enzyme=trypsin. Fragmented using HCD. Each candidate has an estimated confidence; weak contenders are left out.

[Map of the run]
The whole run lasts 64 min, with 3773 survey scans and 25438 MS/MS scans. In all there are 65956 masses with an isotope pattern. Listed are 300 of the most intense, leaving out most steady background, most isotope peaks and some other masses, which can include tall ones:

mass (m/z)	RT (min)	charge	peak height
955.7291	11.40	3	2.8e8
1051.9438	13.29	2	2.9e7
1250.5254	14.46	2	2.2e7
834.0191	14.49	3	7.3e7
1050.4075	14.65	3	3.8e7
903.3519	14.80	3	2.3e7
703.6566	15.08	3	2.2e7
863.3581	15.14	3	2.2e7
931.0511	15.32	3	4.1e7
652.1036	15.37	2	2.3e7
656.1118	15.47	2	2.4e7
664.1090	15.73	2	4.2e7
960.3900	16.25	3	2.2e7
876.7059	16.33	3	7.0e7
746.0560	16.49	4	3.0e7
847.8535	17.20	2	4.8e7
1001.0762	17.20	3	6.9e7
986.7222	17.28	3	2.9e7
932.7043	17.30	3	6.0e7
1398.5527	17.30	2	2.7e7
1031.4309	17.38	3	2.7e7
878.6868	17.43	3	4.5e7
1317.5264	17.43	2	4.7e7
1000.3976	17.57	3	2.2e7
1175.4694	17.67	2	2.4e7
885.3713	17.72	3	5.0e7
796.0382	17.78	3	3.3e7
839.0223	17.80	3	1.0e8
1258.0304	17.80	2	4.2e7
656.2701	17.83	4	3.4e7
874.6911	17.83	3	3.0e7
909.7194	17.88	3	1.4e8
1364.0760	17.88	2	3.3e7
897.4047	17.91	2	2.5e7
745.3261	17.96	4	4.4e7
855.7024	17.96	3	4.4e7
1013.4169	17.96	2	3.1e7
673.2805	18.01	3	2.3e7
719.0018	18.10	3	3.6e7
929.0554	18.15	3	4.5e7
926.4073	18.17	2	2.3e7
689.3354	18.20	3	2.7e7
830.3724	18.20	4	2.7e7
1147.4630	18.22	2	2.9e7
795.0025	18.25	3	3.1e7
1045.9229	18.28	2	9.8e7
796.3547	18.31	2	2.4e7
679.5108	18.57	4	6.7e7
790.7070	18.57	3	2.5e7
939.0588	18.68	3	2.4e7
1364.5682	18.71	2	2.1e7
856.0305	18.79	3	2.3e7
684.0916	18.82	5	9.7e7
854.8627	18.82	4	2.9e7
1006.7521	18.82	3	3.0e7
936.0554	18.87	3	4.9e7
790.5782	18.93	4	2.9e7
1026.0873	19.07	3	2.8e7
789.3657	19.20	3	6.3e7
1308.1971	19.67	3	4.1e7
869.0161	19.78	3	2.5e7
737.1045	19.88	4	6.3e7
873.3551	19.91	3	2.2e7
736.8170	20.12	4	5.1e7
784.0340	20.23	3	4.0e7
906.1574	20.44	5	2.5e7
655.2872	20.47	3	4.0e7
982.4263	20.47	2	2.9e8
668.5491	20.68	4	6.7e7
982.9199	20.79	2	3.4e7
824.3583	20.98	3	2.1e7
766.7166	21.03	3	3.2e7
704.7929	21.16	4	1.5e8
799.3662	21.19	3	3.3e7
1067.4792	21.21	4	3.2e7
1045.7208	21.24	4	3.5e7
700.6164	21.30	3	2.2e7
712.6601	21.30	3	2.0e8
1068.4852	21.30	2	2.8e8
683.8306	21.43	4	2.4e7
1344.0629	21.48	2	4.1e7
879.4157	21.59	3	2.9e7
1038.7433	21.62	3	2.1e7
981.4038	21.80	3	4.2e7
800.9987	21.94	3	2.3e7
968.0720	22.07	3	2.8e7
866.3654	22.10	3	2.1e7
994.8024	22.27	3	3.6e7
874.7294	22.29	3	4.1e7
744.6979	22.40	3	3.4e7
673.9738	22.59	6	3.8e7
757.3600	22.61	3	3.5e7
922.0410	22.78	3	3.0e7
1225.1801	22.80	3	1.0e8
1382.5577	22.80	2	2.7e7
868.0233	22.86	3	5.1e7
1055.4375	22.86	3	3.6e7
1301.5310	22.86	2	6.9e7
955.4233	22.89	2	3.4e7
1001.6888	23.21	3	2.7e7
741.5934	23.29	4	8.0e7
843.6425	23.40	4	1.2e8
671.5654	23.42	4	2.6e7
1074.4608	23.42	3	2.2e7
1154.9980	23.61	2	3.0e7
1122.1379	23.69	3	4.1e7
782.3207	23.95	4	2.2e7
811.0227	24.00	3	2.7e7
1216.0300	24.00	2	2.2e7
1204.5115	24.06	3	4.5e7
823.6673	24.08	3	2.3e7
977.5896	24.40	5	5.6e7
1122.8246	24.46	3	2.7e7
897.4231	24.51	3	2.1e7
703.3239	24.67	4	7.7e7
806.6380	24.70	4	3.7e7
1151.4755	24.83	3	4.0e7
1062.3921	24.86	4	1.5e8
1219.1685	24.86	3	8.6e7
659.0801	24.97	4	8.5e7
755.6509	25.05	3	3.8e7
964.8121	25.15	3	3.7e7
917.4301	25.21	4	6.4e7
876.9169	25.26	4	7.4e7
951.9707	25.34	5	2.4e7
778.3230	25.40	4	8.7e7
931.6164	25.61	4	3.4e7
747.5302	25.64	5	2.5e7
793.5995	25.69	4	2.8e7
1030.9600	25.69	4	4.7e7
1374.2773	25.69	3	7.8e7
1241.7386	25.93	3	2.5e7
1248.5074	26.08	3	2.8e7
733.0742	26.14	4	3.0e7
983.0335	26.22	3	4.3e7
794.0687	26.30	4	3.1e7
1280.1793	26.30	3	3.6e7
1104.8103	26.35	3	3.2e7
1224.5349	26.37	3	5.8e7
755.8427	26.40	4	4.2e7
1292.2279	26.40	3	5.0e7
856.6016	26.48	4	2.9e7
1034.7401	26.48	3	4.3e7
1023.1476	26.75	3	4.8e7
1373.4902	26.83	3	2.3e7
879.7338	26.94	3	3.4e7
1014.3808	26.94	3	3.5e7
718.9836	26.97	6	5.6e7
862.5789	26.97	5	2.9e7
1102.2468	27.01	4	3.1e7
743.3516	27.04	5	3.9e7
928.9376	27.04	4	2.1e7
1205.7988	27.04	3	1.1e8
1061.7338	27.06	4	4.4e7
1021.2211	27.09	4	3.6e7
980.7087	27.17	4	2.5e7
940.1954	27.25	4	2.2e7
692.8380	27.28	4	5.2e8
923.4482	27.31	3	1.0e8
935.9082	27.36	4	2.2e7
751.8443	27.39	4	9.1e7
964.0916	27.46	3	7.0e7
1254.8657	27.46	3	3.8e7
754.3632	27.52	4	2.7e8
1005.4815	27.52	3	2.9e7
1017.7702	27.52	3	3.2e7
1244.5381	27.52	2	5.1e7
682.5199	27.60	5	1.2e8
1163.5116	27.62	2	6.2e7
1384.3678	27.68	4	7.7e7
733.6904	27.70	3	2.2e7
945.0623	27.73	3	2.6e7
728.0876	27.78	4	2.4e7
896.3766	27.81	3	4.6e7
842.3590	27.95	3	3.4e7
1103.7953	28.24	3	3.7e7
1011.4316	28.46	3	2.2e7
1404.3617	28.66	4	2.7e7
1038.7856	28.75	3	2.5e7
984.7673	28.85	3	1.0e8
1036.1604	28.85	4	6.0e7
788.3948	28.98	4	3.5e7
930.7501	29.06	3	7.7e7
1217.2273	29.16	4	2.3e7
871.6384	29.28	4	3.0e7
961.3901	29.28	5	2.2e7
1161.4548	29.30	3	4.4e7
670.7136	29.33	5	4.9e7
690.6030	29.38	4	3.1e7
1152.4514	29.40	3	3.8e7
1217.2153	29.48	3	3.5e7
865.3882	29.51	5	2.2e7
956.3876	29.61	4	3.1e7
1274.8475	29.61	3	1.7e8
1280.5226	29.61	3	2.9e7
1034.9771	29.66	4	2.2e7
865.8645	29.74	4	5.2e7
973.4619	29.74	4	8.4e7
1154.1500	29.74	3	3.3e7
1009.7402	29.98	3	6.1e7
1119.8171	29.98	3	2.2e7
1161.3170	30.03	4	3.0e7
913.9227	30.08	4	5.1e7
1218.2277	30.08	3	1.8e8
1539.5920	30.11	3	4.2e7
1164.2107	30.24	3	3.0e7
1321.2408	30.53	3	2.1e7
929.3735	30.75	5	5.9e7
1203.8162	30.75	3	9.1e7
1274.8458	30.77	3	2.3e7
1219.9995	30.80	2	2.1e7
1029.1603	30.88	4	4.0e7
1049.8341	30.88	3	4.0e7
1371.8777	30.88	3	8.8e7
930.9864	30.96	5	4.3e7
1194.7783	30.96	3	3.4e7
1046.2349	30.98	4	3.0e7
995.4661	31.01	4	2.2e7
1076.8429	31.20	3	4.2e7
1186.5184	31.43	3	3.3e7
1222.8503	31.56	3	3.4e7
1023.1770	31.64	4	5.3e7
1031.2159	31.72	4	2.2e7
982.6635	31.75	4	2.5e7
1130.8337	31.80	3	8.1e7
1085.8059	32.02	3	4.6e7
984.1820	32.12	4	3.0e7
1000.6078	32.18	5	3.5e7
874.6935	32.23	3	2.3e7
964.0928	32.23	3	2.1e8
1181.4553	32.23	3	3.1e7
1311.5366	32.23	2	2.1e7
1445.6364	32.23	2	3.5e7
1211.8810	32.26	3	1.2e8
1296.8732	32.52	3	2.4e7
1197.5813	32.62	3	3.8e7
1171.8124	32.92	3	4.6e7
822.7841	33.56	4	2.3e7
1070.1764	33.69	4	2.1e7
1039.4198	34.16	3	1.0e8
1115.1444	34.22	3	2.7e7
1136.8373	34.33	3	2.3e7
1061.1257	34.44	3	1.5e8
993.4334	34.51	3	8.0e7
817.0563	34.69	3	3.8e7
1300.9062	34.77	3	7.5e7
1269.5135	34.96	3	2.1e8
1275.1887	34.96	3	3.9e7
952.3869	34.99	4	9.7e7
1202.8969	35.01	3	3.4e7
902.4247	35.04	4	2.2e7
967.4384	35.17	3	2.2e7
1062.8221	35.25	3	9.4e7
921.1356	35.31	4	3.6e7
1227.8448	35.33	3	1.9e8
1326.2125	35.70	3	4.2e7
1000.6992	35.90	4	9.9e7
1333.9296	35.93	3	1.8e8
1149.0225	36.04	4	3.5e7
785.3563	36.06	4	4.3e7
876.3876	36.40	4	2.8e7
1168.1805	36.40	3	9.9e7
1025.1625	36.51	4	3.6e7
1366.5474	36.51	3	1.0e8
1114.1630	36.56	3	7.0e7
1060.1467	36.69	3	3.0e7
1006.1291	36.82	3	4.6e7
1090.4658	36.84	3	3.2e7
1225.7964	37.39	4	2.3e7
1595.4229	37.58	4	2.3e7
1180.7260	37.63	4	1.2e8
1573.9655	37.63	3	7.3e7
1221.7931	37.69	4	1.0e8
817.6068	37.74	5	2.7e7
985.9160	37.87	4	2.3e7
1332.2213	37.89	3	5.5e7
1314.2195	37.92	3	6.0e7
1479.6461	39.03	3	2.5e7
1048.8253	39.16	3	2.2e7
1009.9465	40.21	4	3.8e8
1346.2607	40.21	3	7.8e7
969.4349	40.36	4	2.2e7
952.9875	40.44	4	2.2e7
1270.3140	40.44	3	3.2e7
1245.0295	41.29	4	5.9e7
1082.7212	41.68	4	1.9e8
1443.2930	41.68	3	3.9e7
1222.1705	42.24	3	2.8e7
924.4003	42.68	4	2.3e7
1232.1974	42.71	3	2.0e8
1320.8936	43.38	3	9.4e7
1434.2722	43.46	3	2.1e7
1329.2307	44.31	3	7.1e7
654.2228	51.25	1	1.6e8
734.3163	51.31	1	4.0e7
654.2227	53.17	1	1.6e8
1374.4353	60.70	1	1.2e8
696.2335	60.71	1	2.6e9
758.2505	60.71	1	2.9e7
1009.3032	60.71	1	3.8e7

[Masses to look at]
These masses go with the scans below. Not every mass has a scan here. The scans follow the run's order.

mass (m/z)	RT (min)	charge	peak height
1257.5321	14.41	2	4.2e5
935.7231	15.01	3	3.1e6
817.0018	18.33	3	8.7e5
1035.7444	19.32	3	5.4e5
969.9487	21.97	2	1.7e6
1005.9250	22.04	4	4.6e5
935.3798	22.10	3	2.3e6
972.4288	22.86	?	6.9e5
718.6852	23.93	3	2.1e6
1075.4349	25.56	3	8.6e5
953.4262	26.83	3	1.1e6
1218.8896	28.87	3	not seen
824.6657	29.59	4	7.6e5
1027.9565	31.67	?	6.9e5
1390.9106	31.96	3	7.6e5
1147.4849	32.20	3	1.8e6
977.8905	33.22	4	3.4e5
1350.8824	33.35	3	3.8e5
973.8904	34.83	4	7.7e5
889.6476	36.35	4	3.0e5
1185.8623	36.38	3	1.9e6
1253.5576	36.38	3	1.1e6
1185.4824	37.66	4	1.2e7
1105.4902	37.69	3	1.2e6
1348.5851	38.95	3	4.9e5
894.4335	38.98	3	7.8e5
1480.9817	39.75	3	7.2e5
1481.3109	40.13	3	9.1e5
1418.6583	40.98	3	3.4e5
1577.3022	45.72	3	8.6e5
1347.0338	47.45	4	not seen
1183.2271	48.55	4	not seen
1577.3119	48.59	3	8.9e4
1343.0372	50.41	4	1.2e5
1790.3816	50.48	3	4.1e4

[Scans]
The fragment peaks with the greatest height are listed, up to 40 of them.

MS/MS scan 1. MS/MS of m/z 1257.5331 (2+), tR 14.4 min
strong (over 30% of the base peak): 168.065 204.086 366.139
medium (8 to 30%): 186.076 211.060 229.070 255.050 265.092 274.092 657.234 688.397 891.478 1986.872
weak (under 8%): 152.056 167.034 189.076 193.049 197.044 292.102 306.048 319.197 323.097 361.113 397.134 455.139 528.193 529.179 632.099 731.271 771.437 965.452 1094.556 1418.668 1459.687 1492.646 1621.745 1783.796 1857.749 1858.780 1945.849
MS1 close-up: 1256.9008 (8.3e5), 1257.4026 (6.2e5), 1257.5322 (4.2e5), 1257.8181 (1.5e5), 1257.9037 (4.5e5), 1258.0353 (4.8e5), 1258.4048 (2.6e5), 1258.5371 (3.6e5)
Best hit: no peptide assigned

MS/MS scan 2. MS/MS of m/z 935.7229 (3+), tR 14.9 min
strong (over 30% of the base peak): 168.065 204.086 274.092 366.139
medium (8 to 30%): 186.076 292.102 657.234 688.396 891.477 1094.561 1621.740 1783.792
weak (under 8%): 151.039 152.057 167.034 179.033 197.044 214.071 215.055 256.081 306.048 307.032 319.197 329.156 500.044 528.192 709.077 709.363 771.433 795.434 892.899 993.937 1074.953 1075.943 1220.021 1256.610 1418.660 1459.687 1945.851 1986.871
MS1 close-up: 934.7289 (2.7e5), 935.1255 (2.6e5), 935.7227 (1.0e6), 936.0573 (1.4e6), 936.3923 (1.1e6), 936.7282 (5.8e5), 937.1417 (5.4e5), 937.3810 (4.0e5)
Best hit: unidentified

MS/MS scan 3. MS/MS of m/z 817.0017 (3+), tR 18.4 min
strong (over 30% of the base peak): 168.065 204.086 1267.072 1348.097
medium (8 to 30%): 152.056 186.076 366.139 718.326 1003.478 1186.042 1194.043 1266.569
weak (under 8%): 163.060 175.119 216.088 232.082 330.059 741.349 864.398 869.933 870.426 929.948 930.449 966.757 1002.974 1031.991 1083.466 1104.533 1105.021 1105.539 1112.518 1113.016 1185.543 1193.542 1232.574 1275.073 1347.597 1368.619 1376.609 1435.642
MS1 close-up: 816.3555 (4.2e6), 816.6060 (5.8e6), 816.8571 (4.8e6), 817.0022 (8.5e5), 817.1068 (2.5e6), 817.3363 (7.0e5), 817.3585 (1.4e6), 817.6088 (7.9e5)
Best hit: no peptide assigned

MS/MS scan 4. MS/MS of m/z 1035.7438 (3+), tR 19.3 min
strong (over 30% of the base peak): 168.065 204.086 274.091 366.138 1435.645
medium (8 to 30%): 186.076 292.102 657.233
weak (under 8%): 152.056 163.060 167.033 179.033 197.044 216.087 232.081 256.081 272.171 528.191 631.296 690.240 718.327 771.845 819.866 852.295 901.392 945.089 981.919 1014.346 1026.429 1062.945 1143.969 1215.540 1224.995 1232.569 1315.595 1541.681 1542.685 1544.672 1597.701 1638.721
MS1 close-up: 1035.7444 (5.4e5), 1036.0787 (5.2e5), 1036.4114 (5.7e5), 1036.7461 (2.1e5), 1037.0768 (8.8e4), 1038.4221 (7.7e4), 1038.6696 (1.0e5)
Best hit: AN[Glycan:HexNAc3Hex6NeuAc1]VTSENNMPR
Confidence: very likely
Peak labels:
* 168.07 = oxonium HexNAc-2H2O
* 186.08 = oxonium HexNAc-H2O
* 204.09 = oxonium HexNAc
* 272.17 = y2
* 274.09 = oxonium NeuAc-H2O
* 292.10 = oxonium NeuAc
* 366.14 = oxonium HexHexNAc
* 528.19 = oxonium Hex2HexNAc
* 631.30 = y5
* 657.23 = oxonium HexHexNAcNeuAc
* 718.33 = Y1++
* 819.87 = Y2++
* 981.92 = Y4++
* 1062.95 = Y5++
* 1232.57 = Y0
* 1435.65 = Y1
* 1638.72 = Y2

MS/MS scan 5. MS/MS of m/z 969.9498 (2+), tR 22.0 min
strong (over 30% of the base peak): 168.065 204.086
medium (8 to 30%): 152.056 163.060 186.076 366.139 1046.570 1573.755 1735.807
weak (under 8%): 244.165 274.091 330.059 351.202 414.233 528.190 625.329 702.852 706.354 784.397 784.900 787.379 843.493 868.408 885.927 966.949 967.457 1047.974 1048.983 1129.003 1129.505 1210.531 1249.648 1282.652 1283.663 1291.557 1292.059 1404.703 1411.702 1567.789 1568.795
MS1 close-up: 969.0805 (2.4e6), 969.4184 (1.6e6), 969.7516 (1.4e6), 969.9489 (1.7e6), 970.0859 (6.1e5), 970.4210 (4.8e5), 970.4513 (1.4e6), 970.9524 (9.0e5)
Best hit: TVNVSVPK carrying about 1095 Da of N-glycan of unsettled composition
Confidence: very likely
Peak labels:
* 168.07 = oxonium HexNAc-2H2O
* 186.08 = oxonium HexNAc-H2O
* 204.09 = oxonium HexNAc
* 244.17 = y2
* 366.14 = oxonium HexHexNAc
* 414.23 = b4
* 528.19 = oxonium Hex2HexNAc
* 625.33 = Y2++
* 706.35 = Y3++
* 787.38 = Y4++
* 843.49 = Y0
* 868.41 = Y5++
* 1046.57 = Y1
* 1249.65 = Y2
* 1411.70 = Y3
* 1573.76 = Y4
* 1735.81 = Y5

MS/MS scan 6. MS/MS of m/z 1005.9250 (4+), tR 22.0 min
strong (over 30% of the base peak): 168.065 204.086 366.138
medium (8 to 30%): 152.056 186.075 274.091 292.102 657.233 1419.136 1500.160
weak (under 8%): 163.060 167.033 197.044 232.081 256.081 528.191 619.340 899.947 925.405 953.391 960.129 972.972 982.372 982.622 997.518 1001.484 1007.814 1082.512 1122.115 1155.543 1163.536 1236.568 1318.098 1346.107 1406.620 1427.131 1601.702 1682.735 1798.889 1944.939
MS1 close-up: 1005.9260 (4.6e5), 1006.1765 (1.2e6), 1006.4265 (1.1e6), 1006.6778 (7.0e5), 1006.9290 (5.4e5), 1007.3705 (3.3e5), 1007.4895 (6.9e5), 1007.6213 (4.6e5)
Best hit: no reliable match

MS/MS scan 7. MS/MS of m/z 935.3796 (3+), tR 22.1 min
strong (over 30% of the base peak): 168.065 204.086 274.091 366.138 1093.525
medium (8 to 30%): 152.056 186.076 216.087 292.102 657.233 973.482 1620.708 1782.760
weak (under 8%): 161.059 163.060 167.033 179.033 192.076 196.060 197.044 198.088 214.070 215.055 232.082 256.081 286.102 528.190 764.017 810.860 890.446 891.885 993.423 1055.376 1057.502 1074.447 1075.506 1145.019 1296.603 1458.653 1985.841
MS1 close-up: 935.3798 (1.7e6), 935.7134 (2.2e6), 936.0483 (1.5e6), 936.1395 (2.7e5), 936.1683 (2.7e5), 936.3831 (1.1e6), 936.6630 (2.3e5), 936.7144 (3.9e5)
Best hit: unassigned

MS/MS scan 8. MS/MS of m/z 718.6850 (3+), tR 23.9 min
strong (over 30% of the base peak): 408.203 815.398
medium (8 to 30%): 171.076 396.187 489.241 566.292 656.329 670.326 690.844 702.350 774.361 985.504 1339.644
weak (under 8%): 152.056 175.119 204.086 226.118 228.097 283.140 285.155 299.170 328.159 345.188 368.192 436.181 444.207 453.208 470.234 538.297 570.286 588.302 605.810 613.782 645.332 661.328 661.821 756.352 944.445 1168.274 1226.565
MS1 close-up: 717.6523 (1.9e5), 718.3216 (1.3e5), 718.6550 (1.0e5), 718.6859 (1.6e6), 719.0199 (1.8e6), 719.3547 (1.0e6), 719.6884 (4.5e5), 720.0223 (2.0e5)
Best hit: no peptide assigned

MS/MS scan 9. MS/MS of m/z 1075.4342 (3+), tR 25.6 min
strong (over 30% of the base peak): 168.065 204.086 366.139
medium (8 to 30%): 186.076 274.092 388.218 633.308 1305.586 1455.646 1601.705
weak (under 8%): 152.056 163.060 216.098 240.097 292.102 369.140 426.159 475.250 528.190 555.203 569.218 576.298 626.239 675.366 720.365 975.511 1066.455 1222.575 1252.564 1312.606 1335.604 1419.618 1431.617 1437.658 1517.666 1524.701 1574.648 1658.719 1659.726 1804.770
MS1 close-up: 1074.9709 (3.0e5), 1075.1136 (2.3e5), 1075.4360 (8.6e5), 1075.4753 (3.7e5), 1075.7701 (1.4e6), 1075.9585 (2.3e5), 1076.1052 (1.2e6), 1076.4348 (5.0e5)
Best hit: no peptide assigned

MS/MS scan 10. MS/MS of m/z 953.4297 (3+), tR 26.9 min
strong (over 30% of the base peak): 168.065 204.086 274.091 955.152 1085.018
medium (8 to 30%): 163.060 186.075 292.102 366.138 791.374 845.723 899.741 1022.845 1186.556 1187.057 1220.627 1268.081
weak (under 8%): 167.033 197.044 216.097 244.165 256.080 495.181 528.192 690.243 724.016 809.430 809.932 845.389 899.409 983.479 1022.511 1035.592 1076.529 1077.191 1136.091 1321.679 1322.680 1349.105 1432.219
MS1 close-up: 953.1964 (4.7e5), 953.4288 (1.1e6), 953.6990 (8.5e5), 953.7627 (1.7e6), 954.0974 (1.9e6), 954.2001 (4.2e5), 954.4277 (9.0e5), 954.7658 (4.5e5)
Best hit: SQNDTVTPDVWYTSKPK, glycosylated (about 892 Da of glycan, composition uncertain)
Confidence: very likely
Peak labels:
* 168.07 = oxonium HexNAc-2H2O
* 186.08 = oxonium HexNAc-H2O
* 204.09 = oxonium HexNAc
* 216.10 = b2
* 244.17 = y2
* 366.14 = oxonium HexHexNAc
* 528.19 = oxonium Hex2HexNAc
* 791.37 = Y2+++
* 845.39 = Y3+++
* 845.72 = Y3+++ iso1
* 899.41 = Y4+++
* 899.74 = Y4+++ iso1
* 983.48 = Y0++
* 1085.02 = Y1++
* 1186.56 = Y2++
* 1187.06 = Y2++ iso1
* 1220.63 = y10
* 1321.68 = y11
* 1322.68 = y11 iso1

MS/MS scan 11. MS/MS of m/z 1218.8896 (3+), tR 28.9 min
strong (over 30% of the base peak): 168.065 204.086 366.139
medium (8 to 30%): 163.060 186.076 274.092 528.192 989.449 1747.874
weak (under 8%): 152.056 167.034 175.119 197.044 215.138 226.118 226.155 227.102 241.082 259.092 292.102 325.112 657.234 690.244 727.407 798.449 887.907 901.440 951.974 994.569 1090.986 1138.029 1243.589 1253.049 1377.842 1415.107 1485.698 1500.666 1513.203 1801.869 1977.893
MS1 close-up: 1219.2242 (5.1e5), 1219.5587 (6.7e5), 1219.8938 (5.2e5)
Best hit: ELEEEGPQEQPEEEVTPGHEEEEPVAPSTVAPR
Confidence: very likely
Peak labels:
* 175.12 = y1
* 215.14 = a2
* 727.41 = y7
* 798.45 = y8
* 901.44 = y17++
* 951.97 = y18++
* 994.57 = y10
* 1243.59 = y23++
* 1513.20 = y28++
* 1801.87 = y17

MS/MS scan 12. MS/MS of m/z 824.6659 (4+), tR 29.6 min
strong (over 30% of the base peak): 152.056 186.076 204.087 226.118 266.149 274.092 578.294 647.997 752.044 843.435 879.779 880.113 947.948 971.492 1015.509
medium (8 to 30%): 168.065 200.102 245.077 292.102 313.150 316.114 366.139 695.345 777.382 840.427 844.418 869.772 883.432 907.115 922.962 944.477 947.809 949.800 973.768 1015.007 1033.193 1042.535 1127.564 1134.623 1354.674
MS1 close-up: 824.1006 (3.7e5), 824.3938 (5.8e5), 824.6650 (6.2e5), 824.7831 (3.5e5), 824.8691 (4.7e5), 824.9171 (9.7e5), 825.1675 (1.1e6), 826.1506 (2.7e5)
Best hit: AQPPAPQSPPAPQSPPAGTLSGLSQTHPSQQHV
Confidence: very likely
Peak labels:
* 200.10 = b2
* 226.12 = internal-PAG
* 266.15 = internal-PPA
* 313.15 = internal-PQS
* 578.29 = internal-PPAPQS
* 648.00 = y19+++
* 695.35 = y6
* 752.04 = y22+++
* 777.38 = b8
* 840.43 = y25+++
* 922.96 = y18++
* 944.48 = y28+++
* 971.49 = b10
* 1015.01 = y20++
* 1015.51 = y20++ iso1
* 1042.54 = b11
* 1127.56 = y22++
* 1354.67 = b14

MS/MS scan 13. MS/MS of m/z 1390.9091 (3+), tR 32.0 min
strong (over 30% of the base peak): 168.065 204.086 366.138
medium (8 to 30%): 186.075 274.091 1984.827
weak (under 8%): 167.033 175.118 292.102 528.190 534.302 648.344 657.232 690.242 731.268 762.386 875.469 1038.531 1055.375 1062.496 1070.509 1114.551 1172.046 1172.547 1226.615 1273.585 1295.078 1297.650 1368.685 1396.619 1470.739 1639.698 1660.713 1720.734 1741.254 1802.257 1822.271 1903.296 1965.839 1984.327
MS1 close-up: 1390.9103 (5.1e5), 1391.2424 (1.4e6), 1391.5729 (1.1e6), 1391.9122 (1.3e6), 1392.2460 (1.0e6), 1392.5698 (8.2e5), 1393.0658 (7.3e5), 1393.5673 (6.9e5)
Best hit: MDPPC[Carbamidomethyl]TNTTAASTYLNNPYVR, glycosylated (about 1785 Da of glycan, composition uncertain)
Confidence: very likely
Peak labels:
* 168.07 = oxonium HexNAc-2H2O
* 175.12 = y1
* 186.08 = oxonium HexNAc-H2O
* 204.09 = oxonium HexNAc
* 366.14 = oxonium HexHexNAc
* 528.19 = oxonium Hex2HexNAc
* 534.30 = y4
* 648.34 = y5
* 762.39 = y6
* 875.47 = y7
* 1038.53 = y8
* 1070.51 = y19++
* 1226.62 = y10
* 1295.08 = Y1++
* 1297.65 = y11
* 1368.69 = y12
* 1396.62 = Y2++
* 1639.70 = Y5++
* 1720.73 = b16-H2O

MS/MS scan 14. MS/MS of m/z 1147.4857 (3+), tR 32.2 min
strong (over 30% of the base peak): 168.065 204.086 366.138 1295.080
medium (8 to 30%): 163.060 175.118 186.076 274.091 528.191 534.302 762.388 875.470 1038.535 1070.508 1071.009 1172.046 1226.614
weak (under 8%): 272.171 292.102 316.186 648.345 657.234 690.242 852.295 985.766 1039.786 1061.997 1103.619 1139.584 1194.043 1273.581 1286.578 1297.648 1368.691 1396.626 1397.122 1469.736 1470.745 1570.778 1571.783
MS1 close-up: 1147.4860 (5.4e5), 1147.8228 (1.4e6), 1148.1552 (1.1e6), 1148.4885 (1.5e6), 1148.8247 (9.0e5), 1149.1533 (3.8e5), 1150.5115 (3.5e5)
Best hit: MDPPC[Carbamidomethyl]TNTTAASTYLNNPYVR carrying about 1054 Da of N-glycan of unsettled composition
Confidence: very likely
Peak labels:
* 168.07 = oxonium HexNAc-2H2O
* 175.12 = y1
* 186.08 = oxonium HexNAc-H2O
* 204.09 = oxonium HexNAc
* 366.14 = oxonium HexHexNAc
* 528.19 = oxonium Hex2HexNAc
* 534.30 = y4
* 648.35 = y5
* 762.39 = y6
* 875.47 = y7
* 1038.54 = y8
* 1062.00 = y19-NH3++
* 1070.51 = y19++
* 1071.01 = y19++ iso1
* 1139.58 = y9
* 1226.61 = y10
* 1295.08 = Y1++
* 1297.65 = y11
* 1368.69 = y12
* 1396.63 = Y2++
* 1397.12 = Y2++ iso1
* 1469.74 = y13
* 1470.75 = y13 iso1
* 1570.78 = y14
* 1571.78 = y14 iso1

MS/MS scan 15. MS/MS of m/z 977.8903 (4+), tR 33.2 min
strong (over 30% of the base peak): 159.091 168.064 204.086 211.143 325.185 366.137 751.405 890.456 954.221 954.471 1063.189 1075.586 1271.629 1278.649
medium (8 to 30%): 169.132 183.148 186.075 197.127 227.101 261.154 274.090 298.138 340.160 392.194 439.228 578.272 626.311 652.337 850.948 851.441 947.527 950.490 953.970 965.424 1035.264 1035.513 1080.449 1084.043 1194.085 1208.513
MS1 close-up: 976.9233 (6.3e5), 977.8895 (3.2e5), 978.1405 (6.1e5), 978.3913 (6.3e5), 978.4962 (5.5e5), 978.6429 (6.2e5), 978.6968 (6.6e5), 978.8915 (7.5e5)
Best hit: SHNGM[Oxidation]QFSTWDNDNDKFEGNC[Carbamidomethyl]AEQDGSGWWMNK
Confidence: toss-up
Peak labels:
* 159.09 = imm(W)
* 261.15 = y2
* 392.19 = y3
* 578.27 = y4
* 965.42 = y8
* 1080.45 = y9
* 1208.51 = y10

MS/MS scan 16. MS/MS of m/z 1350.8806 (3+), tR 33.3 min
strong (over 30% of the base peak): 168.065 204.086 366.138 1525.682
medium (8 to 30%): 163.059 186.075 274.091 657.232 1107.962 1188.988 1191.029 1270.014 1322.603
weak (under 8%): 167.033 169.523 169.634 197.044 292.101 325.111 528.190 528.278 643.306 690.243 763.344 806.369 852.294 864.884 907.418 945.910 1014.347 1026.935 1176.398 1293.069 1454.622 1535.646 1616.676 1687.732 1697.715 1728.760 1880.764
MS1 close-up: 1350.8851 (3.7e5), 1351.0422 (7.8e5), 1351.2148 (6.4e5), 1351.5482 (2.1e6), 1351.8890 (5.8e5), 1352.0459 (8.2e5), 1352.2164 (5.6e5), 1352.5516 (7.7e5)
Best hit: unknown

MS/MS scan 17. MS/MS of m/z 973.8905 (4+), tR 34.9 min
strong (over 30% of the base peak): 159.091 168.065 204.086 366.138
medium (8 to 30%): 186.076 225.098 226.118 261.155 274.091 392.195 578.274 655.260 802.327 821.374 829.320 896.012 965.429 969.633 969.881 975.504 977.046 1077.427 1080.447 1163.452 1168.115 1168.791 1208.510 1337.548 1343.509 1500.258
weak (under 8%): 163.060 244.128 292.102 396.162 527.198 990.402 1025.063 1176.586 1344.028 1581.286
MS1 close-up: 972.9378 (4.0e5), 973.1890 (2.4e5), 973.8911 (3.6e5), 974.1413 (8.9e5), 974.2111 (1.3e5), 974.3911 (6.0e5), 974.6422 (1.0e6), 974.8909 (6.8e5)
Best hit: SHNGMQFSTWDNDNDKFEGNC[Carbamidomethyl]AEQDGSGWWMNK
Confidence: very likely
Peak labels:
* 159.09 = imm(W)
* 225.10 = b2
* 244.13 = y2-NH3
* 261.16 = y2
* 392.20 = y3
* 396.16 = b4
* 527.20 = b5
* 578.27 = y4
* 655.26 = b6
* 802.33 = b7
* 821.37 = y6
* 965.43 = y8
* 969.63 = prec-NH3++++
* 969.88 = prec-NH3++++ iso1
* 990.40 = b9
* 1077.43 = b18++
* 1080.45 = y9
* 1208.51 = y10
* 1337.55 = y11

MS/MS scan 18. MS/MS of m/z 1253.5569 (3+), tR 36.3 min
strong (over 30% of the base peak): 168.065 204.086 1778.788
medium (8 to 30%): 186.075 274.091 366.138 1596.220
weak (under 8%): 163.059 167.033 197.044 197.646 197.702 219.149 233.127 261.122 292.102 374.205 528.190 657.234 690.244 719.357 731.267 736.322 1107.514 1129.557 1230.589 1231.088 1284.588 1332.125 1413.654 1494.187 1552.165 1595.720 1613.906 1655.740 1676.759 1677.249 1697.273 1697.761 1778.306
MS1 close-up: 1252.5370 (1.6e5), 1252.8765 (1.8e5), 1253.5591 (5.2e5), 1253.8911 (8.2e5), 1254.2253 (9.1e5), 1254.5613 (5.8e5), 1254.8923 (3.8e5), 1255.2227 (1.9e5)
Best hit: no confident match

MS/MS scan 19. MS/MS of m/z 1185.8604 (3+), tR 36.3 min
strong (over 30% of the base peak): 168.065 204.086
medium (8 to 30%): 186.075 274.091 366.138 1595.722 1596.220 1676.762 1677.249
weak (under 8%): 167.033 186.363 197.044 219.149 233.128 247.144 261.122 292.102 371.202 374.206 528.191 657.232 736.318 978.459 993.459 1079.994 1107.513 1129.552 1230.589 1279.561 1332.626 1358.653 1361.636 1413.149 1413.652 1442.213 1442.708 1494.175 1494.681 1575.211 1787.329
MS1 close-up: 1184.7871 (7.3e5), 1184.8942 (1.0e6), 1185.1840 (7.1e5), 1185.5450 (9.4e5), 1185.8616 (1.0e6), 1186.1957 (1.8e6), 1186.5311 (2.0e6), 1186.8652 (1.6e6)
Best hit: VFPYISVMVNNGSLSYDHSK carrying about 1298 Da of N-glycan of unsettled composition
Confidence: very likely
Peak labels:
* 168.07 = oxonium HexNAc-2H2O
* 186.08 = oxonium HexNAc-H2O
* 204.09 = oxonium HexNAc
* 219.15 = a2
* 233.13 = internal-PY-CO
* 247.14 = b2
* 261.12 = internal-PY
* 366.14 = oxonium HexHexNAc
* 371.20 = y3
* 374.21 = internal-PYI
* 528.19 = oxonium Hex2HexNAc
* 736.32 = y6
* 993.46 = y9
* 1107.51 = y10
* 1230.59 = Y1++
* 1413.15 = Y3++
* 1413.65 = Y3++ iso1
* 1494.18 = Y4++
* 1494.68 = Y4++ iso1
* 1575.21 = Y5++

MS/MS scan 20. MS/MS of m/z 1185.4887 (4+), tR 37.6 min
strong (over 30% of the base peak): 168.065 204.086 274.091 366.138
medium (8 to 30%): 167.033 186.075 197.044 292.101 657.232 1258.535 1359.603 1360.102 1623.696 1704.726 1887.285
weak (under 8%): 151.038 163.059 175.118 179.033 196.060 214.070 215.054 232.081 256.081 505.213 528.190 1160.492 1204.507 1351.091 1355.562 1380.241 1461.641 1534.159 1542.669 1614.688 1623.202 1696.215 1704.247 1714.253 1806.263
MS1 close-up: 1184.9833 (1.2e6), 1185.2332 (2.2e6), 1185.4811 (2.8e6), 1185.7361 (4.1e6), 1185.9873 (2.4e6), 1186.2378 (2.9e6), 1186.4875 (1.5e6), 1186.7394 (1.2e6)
Best hit: no reliable match

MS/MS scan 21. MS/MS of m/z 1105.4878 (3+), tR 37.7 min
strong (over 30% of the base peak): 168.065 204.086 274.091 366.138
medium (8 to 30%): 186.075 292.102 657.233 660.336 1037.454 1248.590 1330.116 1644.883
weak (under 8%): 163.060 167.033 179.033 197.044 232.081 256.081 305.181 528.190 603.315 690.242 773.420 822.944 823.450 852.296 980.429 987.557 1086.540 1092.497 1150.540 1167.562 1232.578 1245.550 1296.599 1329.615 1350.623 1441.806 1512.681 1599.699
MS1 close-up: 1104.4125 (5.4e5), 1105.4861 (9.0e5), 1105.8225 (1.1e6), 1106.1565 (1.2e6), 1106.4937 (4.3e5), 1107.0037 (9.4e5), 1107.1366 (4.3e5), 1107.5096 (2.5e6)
Best hit: LNN[Glycan:HexNAc3Hex6NeuAc1]ITIIGPLDMK
Confidence: very likely
Peak labels:
* 168.07 = oxonium HexNAc-2H2O
* 186.08 = oxonium HexNAc-H2O
* 204.09 = oxonium HexNAc
* 274.09 = oxonium NeuAc-H2O
* 292.10 = oxonium NeuAc
* 366.14 = oxonium HexHexNAc
* 528.19 = oxonium Hex2HexNAc
* 603.32 = y5
* 657.23 = oxonium HexHexNAcNeuAc
* 660.34 = y6
* 773.42 = y7
* 822.94 = Y1++
* 823.45 = Y1++ iso1
* 987.56 = y9
* 1086.54 = Y4++
* 1167.56 = Y5++
* 1441.81 = Y0
* 1644.88 = Y1

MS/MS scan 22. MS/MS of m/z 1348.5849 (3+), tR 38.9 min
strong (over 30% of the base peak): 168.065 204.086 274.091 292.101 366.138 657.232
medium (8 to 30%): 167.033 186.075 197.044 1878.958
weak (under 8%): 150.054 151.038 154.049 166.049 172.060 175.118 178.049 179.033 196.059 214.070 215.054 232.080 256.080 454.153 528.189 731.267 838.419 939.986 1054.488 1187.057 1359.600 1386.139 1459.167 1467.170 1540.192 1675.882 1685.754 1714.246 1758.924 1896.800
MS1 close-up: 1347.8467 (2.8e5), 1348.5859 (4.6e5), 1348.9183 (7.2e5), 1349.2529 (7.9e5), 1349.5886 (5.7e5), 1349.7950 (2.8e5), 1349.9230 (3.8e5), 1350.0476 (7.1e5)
Best hit: VLPVNVTDYC[Carbamidomethyl]QLVR, glycosylated (about 2368 Da of glycan, composition uncertain)
Confidence: very likely
Peak labels:
* 168.07 = oxonium HexNAc-2H2O
* 175.12 = y1
* 186.08 = oxonium HexNAc-H2O
* 204.09 = oxonium HexNAc
* 274.09 = oxonium NeuAc-H2O
* 292.10 = oxonium NeuAc
* 366.14 = oxonium HexHexNAc
* 528.19 = oxonium Hex2HexNAc
* 657.23 = oxonium HexHexNAcNeuAc
* 838.42 = y6
* 939.99 = Y1++
* 1054.49 = y8
* 1675.88 = Y0
* 1878.96 = Y1

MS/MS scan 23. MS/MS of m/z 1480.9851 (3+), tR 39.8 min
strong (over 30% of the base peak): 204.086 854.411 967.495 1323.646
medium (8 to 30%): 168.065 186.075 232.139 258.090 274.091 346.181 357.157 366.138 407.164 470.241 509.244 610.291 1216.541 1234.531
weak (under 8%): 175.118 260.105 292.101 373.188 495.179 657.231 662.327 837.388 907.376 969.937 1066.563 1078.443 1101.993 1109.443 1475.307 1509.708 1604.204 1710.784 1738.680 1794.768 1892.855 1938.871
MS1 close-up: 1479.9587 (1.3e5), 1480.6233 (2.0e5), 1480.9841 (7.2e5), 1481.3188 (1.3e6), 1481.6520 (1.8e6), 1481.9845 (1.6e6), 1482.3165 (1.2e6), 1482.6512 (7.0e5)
Best hit: QMLC[Carbamidomethyl]TC[Carbamidomethyl]LGNGVSC[Carbamidomethyl]QETAVTQTYGGNSNGEPC[Carbamidomethyl]VLPFTYNGR
Confidence: near certain
Peak labels:
* 175.12 = y1
* 232.14 = y2
* 258.09 = internal-PC[Carbamidomethyl]
* 260.11 = b2
* 346.18 = y3
* 357.16 = internal-PC[Carbamidomethyl]V
* 373.19 = b3
* 470.24 = internal-PC[Carbamidomethyl]VL
* 509.24 = y4
* 610.29 = y5
* 662.33 = y11++
* 837.39 = y7-NH3
* 854.41 = y7
* 907.38 = b7
* 967.50 = y8
* 969.94 = y18++
* 1066.56 = y9
* 1078.44 = b9
* 1101.99 = y20++
* 1216.54 = y22++
* 1234.53 = b11
* 1323.65 = y11
* 1475.31 = prec-NH3+++
* 1509.71 = y13
* 1604.20 = y29++
* 1710.78 = y15
* 1738.68 = b15
* 1938.87 = y18

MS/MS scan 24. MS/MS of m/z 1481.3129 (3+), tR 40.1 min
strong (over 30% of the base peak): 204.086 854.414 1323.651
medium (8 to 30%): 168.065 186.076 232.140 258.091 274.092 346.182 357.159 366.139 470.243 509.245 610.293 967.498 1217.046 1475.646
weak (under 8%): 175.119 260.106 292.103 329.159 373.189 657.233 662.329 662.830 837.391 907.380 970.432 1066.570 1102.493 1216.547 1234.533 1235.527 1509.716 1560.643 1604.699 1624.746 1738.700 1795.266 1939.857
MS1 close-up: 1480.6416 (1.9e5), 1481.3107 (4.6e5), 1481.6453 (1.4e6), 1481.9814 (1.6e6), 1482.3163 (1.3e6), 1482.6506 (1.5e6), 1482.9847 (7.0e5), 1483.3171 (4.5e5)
Compared with scan 23, the neutral mass is about 0.98 Da heavier. The peaks in common include that scan's y4, y5, y7, y8, y9, y11, y11++ and y13. Shifted by that mass, divided by the ion's charge: that scan's y18 to 1939.86, y18++ to 970.43, y20++ to 1102.49, y22++ to 1217.05, y29++ to 1604.70.
Best hit: QMLC[Carbamidomethyl]TC[Carbamidomethyl]LGNGVSC[Carbamidomethyl]QETAVTQTYGGNSN[Deamidated]GEPC[Carbamidomethyl]VLPFTYNGR
Confidence: very likely
Peak labels:
* 175.12 = y1
* 232.14 = y2
* 258.09 = internal-PC[Carbamidomethyl]
* 260.11 = b2
* 329.16 = y3-NH3
* 346.18 = y3
* 357.16 = internal-PC[Carbamidomethyl]V
* 373.19 = b3
* 470.24 = internal-PC[Carbamidomethyl]VL
* 509.25 = y4
* 610.29 = y5
* 662.33 = y11++
* 662.83 = y11++ iso1
* 837.39 = y7-NH3
* 854.41 = y7
* 907.38 = b7
* 967.50 = y8
* 970.43 = y18++
* 1066.57 = y9
* 1102.49 = y20++
* 1217.05 = y22++
* 1234.53 = b11
* 1235.53 = b11 iso1
* 1323.65 = y11
* 1475.65 = prec-NH3+++
* 1509.72 = y13
* 1604.70 = y29++
* 1624.75 = y14
* 1738.70 = b15
* 1939.86 = y18

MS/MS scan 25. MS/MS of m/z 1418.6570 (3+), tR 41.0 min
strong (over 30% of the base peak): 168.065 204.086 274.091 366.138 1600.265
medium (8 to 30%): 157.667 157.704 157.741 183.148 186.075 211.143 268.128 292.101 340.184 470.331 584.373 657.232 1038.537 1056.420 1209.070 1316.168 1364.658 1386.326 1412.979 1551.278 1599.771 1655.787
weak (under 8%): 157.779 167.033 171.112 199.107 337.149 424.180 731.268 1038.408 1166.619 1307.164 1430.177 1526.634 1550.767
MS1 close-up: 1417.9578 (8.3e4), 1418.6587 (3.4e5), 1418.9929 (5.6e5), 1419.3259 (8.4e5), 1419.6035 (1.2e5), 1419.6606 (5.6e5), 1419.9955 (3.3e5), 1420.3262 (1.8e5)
Best hit: not identified

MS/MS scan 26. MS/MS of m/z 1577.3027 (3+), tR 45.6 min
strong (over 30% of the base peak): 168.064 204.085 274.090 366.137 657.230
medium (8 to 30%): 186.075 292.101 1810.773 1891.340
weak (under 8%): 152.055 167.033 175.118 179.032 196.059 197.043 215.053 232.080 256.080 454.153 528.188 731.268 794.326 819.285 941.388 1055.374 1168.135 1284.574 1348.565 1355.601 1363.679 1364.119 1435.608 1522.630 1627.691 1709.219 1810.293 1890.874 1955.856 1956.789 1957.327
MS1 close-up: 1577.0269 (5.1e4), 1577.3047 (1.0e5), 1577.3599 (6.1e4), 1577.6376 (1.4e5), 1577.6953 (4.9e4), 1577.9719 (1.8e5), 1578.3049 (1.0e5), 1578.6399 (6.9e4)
Best hit: no peptide assigned

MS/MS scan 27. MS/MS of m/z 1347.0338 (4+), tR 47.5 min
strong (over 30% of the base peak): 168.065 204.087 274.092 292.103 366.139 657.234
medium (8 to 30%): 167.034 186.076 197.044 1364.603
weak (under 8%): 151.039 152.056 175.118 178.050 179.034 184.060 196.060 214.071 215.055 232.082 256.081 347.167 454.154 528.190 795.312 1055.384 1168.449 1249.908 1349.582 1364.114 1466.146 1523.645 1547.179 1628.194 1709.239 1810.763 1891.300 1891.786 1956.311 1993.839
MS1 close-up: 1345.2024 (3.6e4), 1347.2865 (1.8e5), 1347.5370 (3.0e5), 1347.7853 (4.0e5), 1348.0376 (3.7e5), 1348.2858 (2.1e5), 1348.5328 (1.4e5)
Best hit: unknown

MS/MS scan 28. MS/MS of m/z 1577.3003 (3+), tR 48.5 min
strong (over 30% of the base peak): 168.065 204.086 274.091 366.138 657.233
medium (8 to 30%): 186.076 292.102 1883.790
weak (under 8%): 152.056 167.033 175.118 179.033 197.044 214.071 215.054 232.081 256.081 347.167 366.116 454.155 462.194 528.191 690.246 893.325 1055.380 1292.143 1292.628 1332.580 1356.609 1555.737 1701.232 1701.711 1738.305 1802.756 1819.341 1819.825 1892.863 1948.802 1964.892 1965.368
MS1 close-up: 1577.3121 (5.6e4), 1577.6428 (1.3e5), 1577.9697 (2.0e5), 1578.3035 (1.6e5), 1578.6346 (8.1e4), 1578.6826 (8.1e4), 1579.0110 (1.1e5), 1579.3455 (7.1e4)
Best hit: unidentified

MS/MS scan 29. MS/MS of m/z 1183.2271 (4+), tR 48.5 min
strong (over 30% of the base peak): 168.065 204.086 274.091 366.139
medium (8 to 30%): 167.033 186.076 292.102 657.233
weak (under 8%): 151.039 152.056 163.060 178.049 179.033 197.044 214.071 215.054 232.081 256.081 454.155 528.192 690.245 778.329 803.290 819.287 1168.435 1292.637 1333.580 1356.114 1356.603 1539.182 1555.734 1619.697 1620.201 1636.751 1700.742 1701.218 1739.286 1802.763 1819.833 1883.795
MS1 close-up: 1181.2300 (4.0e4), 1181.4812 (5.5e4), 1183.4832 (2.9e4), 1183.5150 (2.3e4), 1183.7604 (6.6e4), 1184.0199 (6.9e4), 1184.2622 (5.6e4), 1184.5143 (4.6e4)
Best hit: no reliable match

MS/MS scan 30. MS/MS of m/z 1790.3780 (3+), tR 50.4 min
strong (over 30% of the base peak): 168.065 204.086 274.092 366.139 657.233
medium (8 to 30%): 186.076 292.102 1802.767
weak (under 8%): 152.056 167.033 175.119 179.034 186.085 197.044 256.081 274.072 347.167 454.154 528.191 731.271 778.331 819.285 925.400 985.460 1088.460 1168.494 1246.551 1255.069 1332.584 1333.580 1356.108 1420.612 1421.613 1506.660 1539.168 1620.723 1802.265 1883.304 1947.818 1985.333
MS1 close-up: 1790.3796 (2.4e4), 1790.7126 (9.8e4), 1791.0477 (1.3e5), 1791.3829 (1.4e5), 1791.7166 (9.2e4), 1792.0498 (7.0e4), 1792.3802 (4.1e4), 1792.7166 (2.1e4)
Best hit: unidentified

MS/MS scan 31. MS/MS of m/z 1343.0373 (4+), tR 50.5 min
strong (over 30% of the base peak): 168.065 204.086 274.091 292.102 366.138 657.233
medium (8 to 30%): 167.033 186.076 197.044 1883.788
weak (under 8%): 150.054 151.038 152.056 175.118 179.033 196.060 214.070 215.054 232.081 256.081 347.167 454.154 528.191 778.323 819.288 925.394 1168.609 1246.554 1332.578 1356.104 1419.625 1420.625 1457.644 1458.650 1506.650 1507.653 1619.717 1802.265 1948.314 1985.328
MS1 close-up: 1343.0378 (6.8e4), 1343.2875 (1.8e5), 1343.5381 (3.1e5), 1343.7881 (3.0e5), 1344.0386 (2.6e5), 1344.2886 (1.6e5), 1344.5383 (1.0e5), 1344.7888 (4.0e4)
Best hit: QLEEFLN[Glycan:HexNAc5Hex6NeuAc3]QSSPFYFWMNGDR
Confidence: very likely
Peak labels:
* 168.07 = oxonium HexNAc-2H2O
* 175.12 = y1
* 186.08 = oxonium HexNAc-H2O
* 204.09 = oxonium HexNAc
* 274.09 = oxonium NeuAc-H2O
* 292.10 = oxonium NeuAc
* 347.17 = y3
* 366.14 = oxonium HexHexNAc
* 528.19 = oxonium Hex2HexNAc
* 657.23 = oxonium HexHexNAcNeuAc
* 778.32 = y6
* 925.39 = y7
* 1332.58 = y10
* 1356.10 = Y1++
* 1419.63 = y11
* 1420.63 = y11 iso1
* 1457.64 = Y2++
* 1506.65 = y12
* 1507.65 = y12 iso1
* 1619.72 = Y4++

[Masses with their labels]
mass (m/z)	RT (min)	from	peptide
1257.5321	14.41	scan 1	unlabelled
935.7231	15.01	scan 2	unlabelled
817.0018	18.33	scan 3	unlabelled
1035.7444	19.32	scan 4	AN[Glycan:HexNAc3Hex6NeuAc1]VTSENNMPR
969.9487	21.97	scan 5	TVNVSVPK, glycosylated (about 1095 Da of glycan, composition uncertain)
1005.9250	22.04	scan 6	unlabelled
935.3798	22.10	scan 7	unlabelled
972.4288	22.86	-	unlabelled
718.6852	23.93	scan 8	unlabelled
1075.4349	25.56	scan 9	unlabelled
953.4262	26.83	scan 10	SQNDTVTPDVWYTSKPK plus an N-glycan near 892 Da; its composition is open
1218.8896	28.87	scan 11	ELEEEGPQEQPEEEVTPGHEEEEPVAPSTVAPR
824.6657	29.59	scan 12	AQPPAPQSPPAPQSPPAGTLSGLSQTHPSQQHV
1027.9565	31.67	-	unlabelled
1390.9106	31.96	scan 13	MDPPC[Carbamidomethyl]TNTTAASTYLNNPYVR plus an N-glycan near 1785 Da; its composition is open
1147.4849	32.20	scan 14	MDPPC[Carbamidomethyl]TNTTAASTYLNNPYVR, glycosylated (about 1054 Da of glycan, composition uncertain)
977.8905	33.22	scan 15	SHNGM[Oxidation]QFSTWDNDNDKFEGNC[Carbamidomethyl]AEQDGSGWWMNK (uncertain)
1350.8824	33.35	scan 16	unlabelled
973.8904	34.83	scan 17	SHNGMQFSTWDNDNDKFEGNC[Carbamidomethyl]AEQDGSGWWMNK
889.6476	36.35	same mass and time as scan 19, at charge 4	VFPYISVMVNNGSLSYDHSK with an N-glycan of about 1298 Da, composition not settled
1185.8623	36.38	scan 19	VFPYISVMVNNGSLSYDHSK carrying about 1298 Da of N-glycan of unsettled composition
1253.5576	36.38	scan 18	unlabelled
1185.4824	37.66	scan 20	unlabelled
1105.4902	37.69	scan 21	LNN[Glycan:HexNAc3Hex6NeuAc1]ITIIGPLDMK
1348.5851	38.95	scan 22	VLPVNVTDYC[Carbamidomethyl]QLVR with an N-glycan of about 2368 Da, composition not settled
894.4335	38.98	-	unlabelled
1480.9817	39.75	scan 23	QMLC[Carbamidomethyl]TC[Carbamidomethyl]LGNGVSC[Carbamidomethyl]QETAVTQTYGGNSNGEPC[Carbamidomethyl]VLPFTYNGR
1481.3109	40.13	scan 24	QMLC[Carbamidomethyl]TC[Carbamidomethyl]LGNGVSC[Carbamidomethyl]QETAVTQTYGGNSN[Deamidated]GEPC[Carbamidomethyl]VLPFTYNGR
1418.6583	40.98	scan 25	unlabelled
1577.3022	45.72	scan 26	unlabelled
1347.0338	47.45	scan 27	unlabelled
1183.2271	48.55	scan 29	unlabelled
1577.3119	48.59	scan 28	unlabelled
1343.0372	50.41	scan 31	QLEEFLN[Glycan:HexNAc5Hex6NeuAc3]QSSPFYFWMNGDR
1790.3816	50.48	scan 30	unlabelled